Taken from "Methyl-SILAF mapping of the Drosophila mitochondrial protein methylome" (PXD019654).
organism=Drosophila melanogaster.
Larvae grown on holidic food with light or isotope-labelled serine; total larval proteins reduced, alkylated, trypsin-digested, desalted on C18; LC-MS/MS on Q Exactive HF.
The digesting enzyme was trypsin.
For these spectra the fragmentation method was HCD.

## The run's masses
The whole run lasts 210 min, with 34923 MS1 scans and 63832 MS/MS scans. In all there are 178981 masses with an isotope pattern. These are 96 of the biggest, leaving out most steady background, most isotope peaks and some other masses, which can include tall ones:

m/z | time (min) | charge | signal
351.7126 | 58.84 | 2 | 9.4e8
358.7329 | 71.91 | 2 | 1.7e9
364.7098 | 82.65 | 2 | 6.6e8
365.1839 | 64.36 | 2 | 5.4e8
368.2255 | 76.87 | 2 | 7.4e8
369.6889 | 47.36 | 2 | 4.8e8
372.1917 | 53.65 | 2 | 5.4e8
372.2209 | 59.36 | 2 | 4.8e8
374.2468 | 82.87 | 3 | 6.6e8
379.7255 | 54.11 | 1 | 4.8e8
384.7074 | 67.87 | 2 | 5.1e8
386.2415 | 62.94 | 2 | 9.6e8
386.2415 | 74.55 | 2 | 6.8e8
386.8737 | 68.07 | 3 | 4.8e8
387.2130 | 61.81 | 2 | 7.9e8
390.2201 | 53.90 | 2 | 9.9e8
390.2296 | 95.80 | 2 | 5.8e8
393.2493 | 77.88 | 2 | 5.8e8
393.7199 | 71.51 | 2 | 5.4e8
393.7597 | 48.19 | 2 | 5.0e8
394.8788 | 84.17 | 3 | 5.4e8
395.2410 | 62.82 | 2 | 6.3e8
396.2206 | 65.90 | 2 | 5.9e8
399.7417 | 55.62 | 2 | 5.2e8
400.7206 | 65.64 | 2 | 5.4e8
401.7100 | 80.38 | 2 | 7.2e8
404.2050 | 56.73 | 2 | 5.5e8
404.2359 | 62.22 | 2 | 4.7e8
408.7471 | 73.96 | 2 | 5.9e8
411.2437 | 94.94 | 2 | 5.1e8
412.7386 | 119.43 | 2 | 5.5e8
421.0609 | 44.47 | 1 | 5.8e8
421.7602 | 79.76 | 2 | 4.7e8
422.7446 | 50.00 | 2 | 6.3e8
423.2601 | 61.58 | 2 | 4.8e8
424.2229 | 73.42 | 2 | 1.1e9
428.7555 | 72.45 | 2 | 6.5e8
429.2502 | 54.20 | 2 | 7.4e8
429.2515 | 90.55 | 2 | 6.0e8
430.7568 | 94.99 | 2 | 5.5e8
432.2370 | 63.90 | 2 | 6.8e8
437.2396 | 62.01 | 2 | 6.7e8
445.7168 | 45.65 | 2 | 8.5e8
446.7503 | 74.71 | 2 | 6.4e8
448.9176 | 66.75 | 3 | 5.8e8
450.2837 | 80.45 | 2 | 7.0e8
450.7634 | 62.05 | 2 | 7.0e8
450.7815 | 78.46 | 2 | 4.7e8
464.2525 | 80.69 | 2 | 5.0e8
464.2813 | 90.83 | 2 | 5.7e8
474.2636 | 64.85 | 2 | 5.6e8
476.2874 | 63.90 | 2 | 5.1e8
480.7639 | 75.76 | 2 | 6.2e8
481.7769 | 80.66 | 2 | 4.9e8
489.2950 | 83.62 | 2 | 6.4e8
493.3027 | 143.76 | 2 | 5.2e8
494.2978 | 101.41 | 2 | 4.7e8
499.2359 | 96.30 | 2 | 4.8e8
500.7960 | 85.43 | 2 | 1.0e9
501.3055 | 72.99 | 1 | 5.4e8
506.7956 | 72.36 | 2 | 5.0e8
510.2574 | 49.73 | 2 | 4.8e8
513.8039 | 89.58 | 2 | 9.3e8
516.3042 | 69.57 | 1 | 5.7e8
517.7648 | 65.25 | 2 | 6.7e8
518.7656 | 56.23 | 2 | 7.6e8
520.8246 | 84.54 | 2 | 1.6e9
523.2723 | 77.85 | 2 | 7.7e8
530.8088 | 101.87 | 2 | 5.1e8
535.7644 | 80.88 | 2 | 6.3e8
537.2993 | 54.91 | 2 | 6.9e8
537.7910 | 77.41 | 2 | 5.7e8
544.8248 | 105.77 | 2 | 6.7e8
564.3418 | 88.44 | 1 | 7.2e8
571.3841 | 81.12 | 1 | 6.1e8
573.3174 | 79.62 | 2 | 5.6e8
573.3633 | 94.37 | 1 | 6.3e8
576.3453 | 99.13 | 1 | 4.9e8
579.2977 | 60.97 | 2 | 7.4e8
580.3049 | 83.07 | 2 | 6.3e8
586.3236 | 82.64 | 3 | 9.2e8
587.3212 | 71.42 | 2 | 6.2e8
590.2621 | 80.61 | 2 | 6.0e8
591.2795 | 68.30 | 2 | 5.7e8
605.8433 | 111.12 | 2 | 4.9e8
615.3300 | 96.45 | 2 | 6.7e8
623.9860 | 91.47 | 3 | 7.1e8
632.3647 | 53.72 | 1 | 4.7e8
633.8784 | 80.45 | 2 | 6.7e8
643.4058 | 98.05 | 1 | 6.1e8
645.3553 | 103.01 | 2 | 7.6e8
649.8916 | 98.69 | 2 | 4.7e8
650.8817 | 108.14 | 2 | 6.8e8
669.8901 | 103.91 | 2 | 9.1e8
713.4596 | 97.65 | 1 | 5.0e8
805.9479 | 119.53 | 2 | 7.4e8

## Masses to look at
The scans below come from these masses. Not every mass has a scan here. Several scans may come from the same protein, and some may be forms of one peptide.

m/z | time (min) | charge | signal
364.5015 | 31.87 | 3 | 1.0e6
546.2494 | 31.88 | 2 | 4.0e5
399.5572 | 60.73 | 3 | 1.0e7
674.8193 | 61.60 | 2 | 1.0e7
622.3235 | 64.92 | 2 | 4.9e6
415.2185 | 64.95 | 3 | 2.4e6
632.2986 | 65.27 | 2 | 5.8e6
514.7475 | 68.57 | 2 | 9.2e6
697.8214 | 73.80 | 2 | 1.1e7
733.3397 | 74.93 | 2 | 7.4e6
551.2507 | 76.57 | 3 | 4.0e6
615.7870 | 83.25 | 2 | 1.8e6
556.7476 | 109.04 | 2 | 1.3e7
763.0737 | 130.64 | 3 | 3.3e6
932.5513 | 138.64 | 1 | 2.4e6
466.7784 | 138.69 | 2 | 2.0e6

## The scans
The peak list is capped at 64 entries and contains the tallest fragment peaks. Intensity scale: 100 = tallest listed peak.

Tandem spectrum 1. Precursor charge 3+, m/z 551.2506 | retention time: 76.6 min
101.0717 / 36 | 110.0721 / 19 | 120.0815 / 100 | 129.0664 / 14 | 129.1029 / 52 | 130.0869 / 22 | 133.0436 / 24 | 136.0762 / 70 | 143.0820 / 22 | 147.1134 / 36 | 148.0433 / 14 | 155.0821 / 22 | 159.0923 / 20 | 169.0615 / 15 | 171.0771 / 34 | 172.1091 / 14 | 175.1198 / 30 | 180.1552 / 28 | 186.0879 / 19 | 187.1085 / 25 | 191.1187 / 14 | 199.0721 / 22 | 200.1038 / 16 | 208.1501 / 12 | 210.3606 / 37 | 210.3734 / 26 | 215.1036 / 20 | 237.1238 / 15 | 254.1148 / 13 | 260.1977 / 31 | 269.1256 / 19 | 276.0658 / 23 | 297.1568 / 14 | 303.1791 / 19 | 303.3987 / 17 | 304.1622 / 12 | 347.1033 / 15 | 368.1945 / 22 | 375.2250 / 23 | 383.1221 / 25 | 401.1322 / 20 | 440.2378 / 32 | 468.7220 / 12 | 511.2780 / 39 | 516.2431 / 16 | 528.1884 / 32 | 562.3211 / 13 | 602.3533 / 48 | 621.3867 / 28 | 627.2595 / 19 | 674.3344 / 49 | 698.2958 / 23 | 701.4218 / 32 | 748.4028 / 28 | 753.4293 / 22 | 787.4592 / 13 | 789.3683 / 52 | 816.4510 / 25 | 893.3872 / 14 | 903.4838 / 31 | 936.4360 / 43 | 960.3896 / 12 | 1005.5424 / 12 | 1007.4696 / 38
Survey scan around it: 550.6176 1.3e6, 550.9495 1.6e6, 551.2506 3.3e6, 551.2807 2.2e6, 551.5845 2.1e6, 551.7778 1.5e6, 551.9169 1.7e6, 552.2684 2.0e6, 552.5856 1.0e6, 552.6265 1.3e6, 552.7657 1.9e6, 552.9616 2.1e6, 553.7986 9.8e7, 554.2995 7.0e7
Plausible peptides:
- QAAC(+57.02)DVAFDYAHQR, secure
From: Isovaleryl-CoA dehydrogenase, mitochondrial (Ivd, Q9VSL9)
Identified fragments:
mz,ion
101.0717,a1+
110.0721,immonium H
120.0815,immonium F
133.0436,immonium C(cam)
136.0762,immonium Y
143.0820,AA internal
172.1091,a2+
175.1198,y1+
187.1085,DV-CO internal
200.1038,b2+
215.1036,DV internal
254.1148,b3-NH3+
276.0658,C(+57.02)D internal
303.1791,y2+
347.1033,AC(+57.02)D internal
440.2378,y3+
468.7220,y7++
511.2780,y4+
528.1884,b5-H2O+
627.2595,b6-H2O+
674.3344,y5+
698.2958,b7-H2O+
789.3683,y6+
936.4360,y7+
960.3896,b9-H2O+
1007.4696,y8+

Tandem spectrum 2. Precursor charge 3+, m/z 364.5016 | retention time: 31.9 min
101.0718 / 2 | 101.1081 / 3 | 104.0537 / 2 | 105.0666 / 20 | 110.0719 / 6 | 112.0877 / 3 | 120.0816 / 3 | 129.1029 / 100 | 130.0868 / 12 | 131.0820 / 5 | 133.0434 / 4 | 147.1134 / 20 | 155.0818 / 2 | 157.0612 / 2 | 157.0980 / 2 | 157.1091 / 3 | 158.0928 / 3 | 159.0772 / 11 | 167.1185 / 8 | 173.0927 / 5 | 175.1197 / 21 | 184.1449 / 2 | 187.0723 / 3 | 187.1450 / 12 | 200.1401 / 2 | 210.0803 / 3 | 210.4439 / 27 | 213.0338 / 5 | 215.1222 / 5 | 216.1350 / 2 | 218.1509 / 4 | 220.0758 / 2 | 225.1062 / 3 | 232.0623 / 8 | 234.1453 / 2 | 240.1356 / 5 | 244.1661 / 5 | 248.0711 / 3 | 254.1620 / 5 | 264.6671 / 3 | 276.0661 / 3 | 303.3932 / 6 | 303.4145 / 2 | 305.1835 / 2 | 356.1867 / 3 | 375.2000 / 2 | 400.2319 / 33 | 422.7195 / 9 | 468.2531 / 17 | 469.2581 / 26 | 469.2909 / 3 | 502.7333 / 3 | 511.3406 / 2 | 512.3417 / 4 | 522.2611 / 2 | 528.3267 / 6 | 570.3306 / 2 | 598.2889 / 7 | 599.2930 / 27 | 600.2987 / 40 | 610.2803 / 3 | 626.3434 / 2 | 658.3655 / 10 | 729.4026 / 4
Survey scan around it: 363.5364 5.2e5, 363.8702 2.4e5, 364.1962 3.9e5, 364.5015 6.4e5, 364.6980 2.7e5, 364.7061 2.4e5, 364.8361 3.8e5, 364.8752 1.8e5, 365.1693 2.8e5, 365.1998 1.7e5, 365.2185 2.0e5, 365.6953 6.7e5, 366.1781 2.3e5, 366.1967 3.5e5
Plausible peptides:
- SC(+57.02)DAGNRSPK, probable
From: Isovaleryl-CoA dehydrogenase, mitochondrial (Ivd, Q9VSL9)
Identified fragments:
mz,ion
101.1081,immonium K
112.0877,immonium R-NH3
129.1029,y1-H2O+
130.0868,y1-NH3+
133.0434,immonium C(cam)
147.1134,y1+
157.0980,y3-H2O++
220.0758,a2+
244.1661,y2+
248.0711,b2+
422.7195,y8++
469.2909,y4-H2O+
502.7333,y9++
658.3655,y6+
729.4026,y7+

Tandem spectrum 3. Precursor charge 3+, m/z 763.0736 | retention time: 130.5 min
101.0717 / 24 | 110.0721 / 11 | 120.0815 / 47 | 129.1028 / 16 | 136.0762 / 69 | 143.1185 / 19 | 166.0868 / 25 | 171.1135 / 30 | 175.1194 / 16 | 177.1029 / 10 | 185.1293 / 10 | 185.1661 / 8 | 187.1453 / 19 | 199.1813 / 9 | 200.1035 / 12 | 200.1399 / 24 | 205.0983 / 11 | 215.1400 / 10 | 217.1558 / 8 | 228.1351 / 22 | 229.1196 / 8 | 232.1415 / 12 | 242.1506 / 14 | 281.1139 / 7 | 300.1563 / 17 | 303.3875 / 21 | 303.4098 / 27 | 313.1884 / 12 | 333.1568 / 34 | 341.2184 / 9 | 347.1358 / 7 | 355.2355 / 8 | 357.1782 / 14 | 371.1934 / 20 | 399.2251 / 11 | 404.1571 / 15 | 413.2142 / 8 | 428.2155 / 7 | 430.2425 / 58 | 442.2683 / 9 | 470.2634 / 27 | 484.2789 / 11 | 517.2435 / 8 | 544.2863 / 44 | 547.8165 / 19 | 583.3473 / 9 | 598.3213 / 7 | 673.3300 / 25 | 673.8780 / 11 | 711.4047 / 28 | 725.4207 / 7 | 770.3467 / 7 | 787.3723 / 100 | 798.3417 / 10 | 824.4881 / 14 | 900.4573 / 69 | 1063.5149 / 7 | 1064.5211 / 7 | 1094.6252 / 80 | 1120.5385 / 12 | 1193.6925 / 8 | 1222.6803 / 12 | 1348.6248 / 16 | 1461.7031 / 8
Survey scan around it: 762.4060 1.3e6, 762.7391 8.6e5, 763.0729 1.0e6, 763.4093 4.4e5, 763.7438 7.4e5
Plausible peptides:
- VALDAIQILGGNGYINENPTGR with an M+2 precursor, secure
From: Isovaleryl-CoA dehydrogenase, mitochondrial (Ivd, Q9VSL9)
Identified fragments:
mz,ion
101.0717,immonium Q
136.0762,immonium Y
143.1185,a2+
171.1135,b2+
175.1194,y1+
185.1293,AL internal
200.1399,IN-CO internal
228.1351,IN internal
229.1196,LD internal
232.1415,y2+
242.1506,IQ internal
300.1563,ALD internal
313.1884,AIQ internal
341.2184,ILGG internal
355.2355,IQI internal
357.1782,INE internal
371.1934,ALDA internal
399.2251,b4+
413.2142,y4-NH3+
428.2155,DAIQ internal
430.2425,y4+
442.2683,a5+
470.2634,b5+
544.2863,y5+
583.3473,b6+
673.3300,y6+
711.4047,b7+
770.3467,y7-NH3+
787.3723,y7+
824.4881,b8+
900.4573,y8+
1063.5149,y9+
1064.5211,y9+ isotope
1120.5385,y10+
1222.6803,b13+
1348.6248,y13+
1461.7031,y14+

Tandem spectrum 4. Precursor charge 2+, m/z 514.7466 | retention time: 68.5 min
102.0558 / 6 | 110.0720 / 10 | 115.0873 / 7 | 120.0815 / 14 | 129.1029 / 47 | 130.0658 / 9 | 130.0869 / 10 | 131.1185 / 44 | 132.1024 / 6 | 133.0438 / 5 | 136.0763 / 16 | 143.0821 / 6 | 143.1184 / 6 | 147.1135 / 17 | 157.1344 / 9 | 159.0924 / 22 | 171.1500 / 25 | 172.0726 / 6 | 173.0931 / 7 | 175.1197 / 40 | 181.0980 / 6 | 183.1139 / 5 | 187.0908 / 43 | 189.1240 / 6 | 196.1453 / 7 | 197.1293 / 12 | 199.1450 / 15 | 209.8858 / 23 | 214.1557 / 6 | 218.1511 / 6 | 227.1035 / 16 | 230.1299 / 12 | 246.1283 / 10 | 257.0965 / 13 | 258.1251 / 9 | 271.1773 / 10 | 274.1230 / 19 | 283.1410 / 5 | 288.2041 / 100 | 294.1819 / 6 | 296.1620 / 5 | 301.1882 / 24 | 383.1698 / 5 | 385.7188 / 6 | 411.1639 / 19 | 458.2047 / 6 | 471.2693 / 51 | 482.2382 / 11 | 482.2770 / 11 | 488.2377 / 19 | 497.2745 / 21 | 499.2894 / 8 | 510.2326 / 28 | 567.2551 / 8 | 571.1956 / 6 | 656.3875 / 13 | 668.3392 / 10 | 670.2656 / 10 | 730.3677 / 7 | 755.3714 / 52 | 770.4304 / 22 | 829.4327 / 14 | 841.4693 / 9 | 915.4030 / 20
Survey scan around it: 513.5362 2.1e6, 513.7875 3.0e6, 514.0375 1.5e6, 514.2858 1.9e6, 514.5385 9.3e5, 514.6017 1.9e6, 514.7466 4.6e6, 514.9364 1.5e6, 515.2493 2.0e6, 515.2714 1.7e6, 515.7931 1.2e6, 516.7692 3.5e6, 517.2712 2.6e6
Plausible peptides:
- LC(+57.02)SGEHVGGL, secure
From: Isovaleryl-CoA dehydrogenase, mitochondrial (Ivd, Q9VSL9)
Identified fragments:
mz,ion
102.0558,immonium E
110.0720,immonium H
132.1024,y1+
133.0438,immonium C(cam)
189.1240,y2+
246.1283,a2+
274.1230,b2+
383.1698,b7-H2O++
458.2047,y9++
482.2770,y5+
668.3392,y7+
755.3714,y8+
915.4030,y9+

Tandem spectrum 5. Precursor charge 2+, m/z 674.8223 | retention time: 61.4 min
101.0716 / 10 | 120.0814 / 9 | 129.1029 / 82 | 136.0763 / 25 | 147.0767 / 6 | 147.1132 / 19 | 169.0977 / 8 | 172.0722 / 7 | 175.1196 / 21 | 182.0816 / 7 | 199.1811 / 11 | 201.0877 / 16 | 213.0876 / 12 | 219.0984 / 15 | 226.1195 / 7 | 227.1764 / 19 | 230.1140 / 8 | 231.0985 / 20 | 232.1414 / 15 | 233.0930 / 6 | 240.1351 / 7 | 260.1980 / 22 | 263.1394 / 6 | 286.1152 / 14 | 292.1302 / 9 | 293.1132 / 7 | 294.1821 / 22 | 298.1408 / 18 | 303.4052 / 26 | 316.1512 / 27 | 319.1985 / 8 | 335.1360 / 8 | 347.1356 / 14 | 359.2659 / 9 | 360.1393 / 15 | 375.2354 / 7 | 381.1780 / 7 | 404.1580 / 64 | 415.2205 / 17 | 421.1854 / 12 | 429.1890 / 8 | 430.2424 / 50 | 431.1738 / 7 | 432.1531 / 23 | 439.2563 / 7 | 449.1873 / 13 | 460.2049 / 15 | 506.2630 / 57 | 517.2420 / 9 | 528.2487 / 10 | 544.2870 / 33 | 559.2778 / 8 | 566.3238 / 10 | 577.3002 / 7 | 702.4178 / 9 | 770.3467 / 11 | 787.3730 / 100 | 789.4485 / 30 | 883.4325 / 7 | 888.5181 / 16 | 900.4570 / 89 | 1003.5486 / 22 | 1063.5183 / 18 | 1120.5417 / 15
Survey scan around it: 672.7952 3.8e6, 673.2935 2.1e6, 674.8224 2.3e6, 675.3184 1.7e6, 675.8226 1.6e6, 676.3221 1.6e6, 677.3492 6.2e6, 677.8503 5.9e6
Plausible peptides:
- GGNGYINENPTGR, secure
From: Isovaleryl-CoA dehydrogenase, mitochondrial (Ivd, Q9VSL9)
Identified fragments:
mz,ion
136.0763,immonium Y
175.1196,y1+
232.1414,y2+
286.1152,b4+
335.1360,NGY internal
430.2424,y4+
431.1738,b5-H2O+
432.1531,b5-NH3+
544.2870,y5+
770.3467,y7-NH3+
787.3730,y7+
883.4325,y8-NH3+
900.4570,y8+
1063.5183,y9+
1120.5417,y10+

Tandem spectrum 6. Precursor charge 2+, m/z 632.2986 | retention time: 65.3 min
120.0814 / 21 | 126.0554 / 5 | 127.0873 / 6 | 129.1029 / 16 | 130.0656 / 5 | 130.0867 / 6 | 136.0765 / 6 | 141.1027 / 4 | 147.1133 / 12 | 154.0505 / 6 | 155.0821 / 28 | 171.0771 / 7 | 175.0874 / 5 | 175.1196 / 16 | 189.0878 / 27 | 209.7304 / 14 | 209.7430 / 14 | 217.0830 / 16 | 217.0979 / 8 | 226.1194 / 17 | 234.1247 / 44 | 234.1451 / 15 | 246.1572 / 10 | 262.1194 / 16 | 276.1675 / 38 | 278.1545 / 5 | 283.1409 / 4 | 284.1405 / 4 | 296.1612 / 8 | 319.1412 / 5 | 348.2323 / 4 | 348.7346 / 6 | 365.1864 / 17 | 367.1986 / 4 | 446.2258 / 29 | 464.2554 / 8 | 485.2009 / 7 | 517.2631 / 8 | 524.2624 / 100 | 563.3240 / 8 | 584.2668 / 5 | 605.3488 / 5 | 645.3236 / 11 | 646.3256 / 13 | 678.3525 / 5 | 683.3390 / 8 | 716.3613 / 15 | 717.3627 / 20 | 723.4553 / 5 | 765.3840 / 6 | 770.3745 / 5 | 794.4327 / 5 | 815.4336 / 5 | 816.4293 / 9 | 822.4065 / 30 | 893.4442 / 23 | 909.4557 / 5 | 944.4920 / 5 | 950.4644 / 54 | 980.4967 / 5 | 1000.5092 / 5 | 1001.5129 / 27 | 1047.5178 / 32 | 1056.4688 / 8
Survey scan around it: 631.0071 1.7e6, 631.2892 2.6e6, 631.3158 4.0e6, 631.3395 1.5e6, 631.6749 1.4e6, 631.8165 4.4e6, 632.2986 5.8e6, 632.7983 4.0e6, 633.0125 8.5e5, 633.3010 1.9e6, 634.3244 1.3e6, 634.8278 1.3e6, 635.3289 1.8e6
Plausible peptides:
- SEPGAGSDVVSMK, secure
From: Isovaleryl-CoA dehydrogenase, mitochondrial (Ivd, Q9VSL9)
Identified fragments:
mz,ion
129.1029,y1-H2O+
130.0867,y1-NH3+
147.1133,y1+
189.0878,a2+
217.0830,b2+
226.1194,PGA internal
278.1545,y2+
283.1409,PGAG internal
365.1864,y3+
464.2554,y4+
485.2009,PGAGSD internal
524.2624,y11++
563.3240,y5+
678.3525,y6+
765.3840,y7+
822.4065,y8+
893.4442,y9+
950.4644,y10+
1047.5178,y11+

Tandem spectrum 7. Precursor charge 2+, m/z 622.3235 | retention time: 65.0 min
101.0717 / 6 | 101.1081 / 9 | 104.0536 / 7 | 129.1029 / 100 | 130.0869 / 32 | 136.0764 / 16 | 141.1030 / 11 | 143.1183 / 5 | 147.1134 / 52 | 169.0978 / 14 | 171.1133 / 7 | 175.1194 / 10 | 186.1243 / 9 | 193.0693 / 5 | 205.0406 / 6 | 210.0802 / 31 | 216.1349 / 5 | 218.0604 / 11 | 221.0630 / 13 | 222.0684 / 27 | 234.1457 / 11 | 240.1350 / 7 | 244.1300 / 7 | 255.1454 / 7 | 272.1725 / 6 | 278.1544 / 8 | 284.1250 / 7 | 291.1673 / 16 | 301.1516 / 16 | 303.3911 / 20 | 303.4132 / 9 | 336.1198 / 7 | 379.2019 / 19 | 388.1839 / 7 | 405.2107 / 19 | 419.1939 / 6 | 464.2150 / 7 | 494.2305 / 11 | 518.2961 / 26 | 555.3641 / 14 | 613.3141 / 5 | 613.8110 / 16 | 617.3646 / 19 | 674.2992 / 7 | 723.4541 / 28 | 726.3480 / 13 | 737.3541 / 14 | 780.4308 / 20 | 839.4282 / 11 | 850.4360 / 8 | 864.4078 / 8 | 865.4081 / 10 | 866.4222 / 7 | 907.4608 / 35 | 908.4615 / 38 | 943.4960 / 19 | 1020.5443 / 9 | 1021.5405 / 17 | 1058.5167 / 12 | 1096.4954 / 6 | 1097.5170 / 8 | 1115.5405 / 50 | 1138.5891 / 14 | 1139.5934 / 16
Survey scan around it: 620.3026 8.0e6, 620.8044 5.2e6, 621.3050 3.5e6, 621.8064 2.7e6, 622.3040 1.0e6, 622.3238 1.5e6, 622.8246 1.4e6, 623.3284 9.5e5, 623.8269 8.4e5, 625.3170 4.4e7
Plausible peptides:
- KGDYYVLNGSK, secure
From: Isovaleryl-CoA dehydrogenase, mitochondrial (Ivd, Q9VSL9)
Identified fragments:
mz,ion
101.1081,a1+
129.1029,y1-H2O+
130.0869,y1-NH3+
136.0764,immonium Y
147.1134,y1+
169.0978,b2-NH3+
186.1243,b2+
216.1349,y2-H2O+
234.1457,y2+
284.1250,b3-NH3+
291.1673,y3+
301.1516,b3+
336.1198,GDY internal
388.1839,y4-NH3+
405.2107,y4+
464.2150,b4+
518.2961,y5+
613.3141,precursor-H2O++
613.8110,precursor-NH3++
617.3646,y6+
726.3480,b6+
780.4308,y7+
839.4282,b7+
943.4960,y8+
1058.5167,y9+
1115.5405,y10+

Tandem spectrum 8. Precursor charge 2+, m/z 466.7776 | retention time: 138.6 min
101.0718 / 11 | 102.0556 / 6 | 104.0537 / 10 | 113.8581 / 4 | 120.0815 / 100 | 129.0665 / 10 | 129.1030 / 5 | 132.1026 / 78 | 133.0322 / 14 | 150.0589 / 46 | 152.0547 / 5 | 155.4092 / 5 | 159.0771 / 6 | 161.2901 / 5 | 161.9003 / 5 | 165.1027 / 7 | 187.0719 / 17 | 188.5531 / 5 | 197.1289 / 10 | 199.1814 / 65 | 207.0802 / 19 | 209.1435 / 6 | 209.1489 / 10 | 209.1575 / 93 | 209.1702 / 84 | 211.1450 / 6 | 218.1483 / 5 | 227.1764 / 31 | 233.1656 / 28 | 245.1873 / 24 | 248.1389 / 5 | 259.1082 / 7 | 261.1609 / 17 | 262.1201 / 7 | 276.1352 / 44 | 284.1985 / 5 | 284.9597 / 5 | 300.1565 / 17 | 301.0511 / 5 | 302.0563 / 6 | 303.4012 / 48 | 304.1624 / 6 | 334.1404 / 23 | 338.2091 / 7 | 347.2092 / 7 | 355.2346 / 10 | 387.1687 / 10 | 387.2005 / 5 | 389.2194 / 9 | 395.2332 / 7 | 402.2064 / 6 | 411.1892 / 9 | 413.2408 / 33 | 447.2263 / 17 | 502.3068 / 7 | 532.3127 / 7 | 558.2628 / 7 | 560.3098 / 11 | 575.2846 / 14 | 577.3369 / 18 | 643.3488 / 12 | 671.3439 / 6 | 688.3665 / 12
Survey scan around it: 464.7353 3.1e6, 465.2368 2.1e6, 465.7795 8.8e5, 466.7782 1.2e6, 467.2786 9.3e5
Plausible peptides:
- LIGEFQLL, secure
From: Isovaleryl-CoA dehydrogenase, mitochondrial (Ivd, Q9VSL9)
Identified fragments:
mz,ion
101.0718,immonium Q
102.0556,immonium E
120.0815,immonium F
132.1026,y1+
199.1814,a2+
227.1764,b2+
245.1873,y2+
284.1985,b3+
300.1565,IGE internal
334.1404,GEF internal
355.2346,y3-H2O+
389.2194,FQL internal
395.2332,b4-H2O+
413.2408,b4+
447.2263,IGEF internal
502.3068,y4-H2O+
532.3127,a5+
560.3098,b5+
671.3439,b6-NH3+
688.3665,b6+

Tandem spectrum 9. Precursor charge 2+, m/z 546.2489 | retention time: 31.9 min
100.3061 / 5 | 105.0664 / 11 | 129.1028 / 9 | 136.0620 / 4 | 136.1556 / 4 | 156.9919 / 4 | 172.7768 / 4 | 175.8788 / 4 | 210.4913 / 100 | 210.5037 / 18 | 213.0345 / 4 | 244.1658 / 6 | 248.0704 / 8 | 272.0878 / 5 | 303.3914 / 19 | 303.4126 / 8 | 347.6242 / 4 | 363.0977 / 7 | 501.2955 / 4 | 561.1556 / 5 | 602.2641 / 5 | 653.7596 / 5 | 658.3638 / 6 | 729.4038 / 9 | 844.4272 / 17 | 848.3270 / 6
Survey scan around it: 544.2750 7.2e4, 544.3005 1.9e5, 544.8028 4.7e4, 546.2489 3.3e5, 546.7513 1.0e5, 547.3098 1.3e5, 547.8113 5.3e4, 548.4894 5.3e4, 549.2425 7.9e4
The same neutral mass as scan 2, in a different charge state and at about the same time. The peaks in common include that scan's b2+, y2+, y6+ and y7+.
Plausible peptides:
- SC(+57.02)DAGNRSPK, probable
From: Isovaleryl-CoA dehydrogenase, mitochondrial (Ivd, Q9VSL9)
Identified fragments:
mz,ion
129.1028,y1-H2O+
244.1658,y2+
248.0704,b2+
363.0977,b3+
658.3638,y6+
729.4038,y7+
844.4272,y8+
848.3270,b8+

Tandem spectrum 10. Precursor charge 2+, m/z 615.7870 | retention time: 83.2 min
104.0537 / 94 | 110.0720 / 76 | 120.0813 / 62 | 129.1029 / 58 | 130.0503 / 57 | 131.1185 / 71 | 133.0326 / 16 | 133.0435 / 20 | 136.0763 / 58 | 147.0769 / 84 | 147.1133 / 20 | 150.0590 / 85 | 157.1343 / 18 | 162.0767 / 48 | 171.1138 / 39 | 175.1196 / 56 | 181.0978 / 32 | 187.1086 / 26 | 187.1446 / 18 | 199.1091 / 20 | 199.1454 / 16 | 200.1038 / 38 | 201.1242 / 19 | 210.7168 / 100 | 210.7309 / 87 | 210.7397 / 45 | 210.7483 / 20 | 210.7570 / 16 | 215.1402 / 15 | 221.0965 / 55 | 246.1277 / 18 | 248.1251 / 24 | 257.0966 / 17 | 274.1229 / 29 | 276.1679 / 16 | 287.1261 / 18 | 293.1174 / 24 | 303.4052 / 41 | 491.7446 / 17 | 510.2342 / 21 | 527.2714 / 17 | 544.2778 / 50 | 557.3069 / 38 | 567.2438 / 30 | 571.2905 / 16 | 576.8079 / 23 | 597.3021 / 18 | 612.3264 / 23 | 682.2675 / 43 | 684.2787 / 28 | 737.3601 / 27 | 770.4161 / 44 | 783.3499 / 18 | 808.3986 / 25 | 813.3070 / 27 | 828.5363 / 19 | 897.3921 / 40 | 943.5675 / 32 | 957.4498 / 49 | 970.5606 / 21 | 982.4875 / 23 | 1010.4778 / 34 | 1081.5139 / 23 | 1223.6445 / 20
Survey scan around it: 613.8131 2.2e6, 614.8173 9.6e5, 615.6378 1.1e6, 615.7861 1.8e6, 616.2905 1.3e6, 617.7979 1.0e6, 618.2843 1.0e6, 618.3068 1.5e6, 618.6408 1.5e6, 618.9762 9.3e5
Plausible peptides:
- LC(+57.02)SGEHVGGLAM, secure
From: Isovaleryl-CoA dehydrogenase, mitochondrial (Ivd, Q9VSL9)
Identified fragments:
mz,ion
104.0537,immonium M
110.0720,immonium H
133.0435,immonium C(cam)
150.0590,y1+
221.0965,y2+
246.1277,a2+
274.1229,b2+
684.2787,b6+
783.3499,b7+
897.3921,b9+
957.4498,y10+
982.4875,a10+
1010.4778,b10+
1081.5139,b11+

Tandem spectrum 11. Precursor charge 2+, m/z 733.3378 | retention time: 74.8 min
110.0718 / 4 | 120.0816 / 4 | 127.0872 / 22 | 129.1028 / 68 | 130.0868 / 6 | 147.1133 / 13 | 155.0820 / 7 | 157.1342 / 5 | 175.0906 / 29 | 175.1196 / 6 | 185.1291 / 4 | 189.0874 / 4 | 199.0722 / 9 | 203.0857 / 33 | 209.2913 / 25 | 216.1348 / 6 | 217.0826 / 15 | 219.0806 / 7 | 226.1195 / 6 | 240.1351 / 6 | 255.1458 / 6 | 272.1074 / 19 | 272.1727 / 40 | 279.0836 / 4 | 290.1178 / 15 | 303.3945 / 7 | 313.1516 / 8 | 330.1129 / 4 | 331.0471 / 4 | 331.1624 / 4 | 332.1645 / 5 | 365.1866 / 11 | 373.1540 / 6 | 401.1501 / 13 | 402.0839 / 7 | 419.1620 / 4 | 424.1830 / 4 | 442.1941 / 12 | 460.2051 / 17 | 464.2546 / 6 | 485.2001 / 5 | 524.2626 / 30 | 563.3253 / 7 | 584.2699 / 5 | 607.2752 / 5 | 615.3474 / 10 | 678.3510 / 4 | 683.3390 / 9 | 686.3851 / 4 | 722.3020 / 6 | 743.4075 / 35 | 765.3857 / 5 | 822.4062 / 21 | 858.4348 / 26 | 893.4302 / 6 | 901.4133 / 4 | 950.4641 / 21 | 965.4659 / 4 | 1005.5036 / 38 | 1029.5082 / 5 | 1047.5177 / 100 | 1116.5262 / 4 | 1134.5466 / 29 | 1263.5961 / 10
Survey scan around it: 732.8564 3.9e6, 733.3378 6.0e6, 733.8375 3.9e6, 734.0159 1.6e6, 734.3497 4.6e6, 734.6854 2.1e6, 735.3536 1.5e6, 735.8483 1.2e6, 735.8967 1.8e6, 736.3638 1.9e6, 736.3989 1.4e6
Against scan 6, this peptide measures about 202.08 Da heavier. The peaks in common include scan 6's y4+, y5+, y6+, y7+, y8+, y10+, y11+ and y11++. Shifted by that mass: that scan's b2+ to 419.1620 (b4+ here).
Plausible peptides:
- AMSEPGAGSDVVSMK, secure
From: Isovaleryl-CoA dehydrogenase, mitochondrial (Ivd, Q9VSL9)
Identified fragments:
mz,ion
127.0872,PG-CO internal
129.1028,y1-H2O+
130.0868,y1-NH3+
147.1133,y1+
155.0820,PG internal
175.0906,a2+
189.0874,SE-CO internal
199.0722,SE-H2O internal
203.0857,b2+
217.0826,SE internal
219.0806,MS internal
226.1195,PGA internal
272.1074,b3-H2O+
290.1178,b3+
365.1866,y3+
401.1501,b4-H2O+
419.1620,b4+
464.2546,y4+
485.2001,PGAGSD internal
524.2626,y11++
563.3253,y5+
678.3510,y6+
765.3857,y7+
822.4062,y8+
950.4641,y10+
1029.5082,y11-H2O+
1047.5177,y11+
1263.5961,y13+

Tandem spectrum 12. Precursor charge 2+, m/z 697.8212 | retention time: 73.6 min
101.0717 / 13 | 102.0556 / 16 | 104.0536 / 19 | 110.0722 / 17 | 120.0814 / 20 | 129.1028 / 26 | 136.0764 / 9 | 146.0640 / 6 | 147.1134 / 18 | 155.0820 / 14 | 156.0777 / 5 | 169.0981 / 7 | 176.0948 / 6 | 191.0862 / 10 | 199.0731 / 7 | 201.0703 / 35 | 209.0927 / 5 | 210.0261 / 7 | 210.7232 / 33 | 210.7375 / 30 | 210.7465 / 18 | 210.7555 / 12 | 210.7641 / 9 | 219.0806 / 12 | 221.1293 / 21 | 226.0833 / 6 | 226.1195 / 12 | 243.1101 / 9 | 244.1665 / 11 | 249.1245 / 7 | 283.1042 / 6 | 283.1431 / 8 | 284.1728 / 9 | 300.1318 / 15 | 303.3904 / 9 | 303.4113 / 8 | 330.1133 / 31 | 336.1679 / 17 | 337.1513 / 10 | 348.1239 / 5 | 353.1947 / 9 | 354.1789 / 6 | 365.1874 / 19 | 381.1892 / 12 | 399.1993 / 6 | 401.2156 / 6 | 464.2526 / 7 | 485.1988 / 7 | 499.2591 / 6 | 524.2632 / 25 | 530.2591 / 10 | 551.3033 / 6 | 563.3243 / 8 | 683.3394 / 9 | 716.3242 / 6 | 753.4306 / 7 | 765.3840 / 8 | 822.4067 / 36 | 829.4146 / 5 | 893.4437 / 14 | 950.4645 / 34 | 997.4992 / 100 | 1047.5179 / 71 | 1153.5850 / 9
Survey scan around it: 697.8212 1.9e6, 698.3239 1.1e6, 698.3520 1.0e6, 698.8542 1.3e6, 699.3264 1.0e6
Relative to scan 11, the neutral mass is about 71.03 Da lighter. The peaks in common include scan 11's y3+, y4+, y5+, y7+, y8+, y10+, y11+ and y11++. Shifted by that mass: scan 11's b3+ to 219.0806 (b2+ here), b4+ to 348.1239 (b3+ here).
Plausible peptides:
- MSEPGAGSDVVSMK, secure
From: Isovaleryl-CoA dehydrogenase, mitochondrial (Ivd, Q9VSL9)
Identified fragments:
mz,ion
102.0556,immonium E
104.0536,immonium M
129.1028,y1-H2O+
147.1134,y1+
191.0862,a2+
201.0703,b2-H2O+
219.0806,b2+
226.1195,PGA internal
283.1431,PGAG internal
330.1133,b3-H2O+
348.1239,b3+
365.1874,y3+
464.2526,y4+
485.1988,PGAGSD internal
524.2632,y11++
563.3243,y5+
765.3840,y7+
822.4067,y8+
893.4437,y9+
950.4645,y10+
1047.5179,y11+

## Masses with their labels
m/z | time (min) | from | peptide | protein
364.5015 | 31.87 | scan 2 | SC(+57.02)DAGNRSPK | Ivd
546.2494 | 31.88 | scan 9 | SC(+57.02)DAGNRSPK | Ivd
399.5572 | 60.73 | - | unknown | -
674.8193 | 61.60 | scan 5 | GGNGYINENPTGR | Ivd
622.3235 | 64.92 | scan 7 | KGDYYVLNGSK | Ivd
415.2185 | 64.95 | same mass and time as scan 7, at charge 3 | KGDYYVLNGSK | Ivd
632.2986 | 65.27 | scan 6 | SEPGAGSDVVSMK | Ivd
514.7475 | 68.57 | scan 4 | LC(+57.02)SGEHVGGL | Ivd
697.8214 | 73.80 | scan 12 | MSEPGAGSDVVSMK | Ivd
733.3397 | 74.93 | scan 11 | AMSEPGAGSDVVSMK | Ivd
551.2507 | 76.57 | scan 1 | QAAC(+57.02)DVAFDYAHQR | Ivd
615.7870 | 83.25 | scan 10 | LC(+57.02)SGEHVGGLAM | Ivd
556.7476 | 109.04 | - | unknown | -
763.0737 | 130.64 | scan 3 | VALDAIQILGGNGYINENPTGR with an M+2 precursor | Ivd
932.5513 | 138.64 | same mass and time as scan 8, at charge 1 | LIGEFQLL | Ivd
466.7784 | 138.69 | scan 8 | LIGEFQLL | Ivd

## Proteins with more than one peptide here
- Scans 1, 2, 3, 4, 5, 6, 7, 8, 9, 10, 11 and 12: 11 peptides of Isovaleryl-CoA dehydrogenase, mitochondrial (Ivd, Q9VSL9). These scans cover residues 150-174, 180-190, 293-306, 312-319, 343-352 and 368-389 of its 420 residues.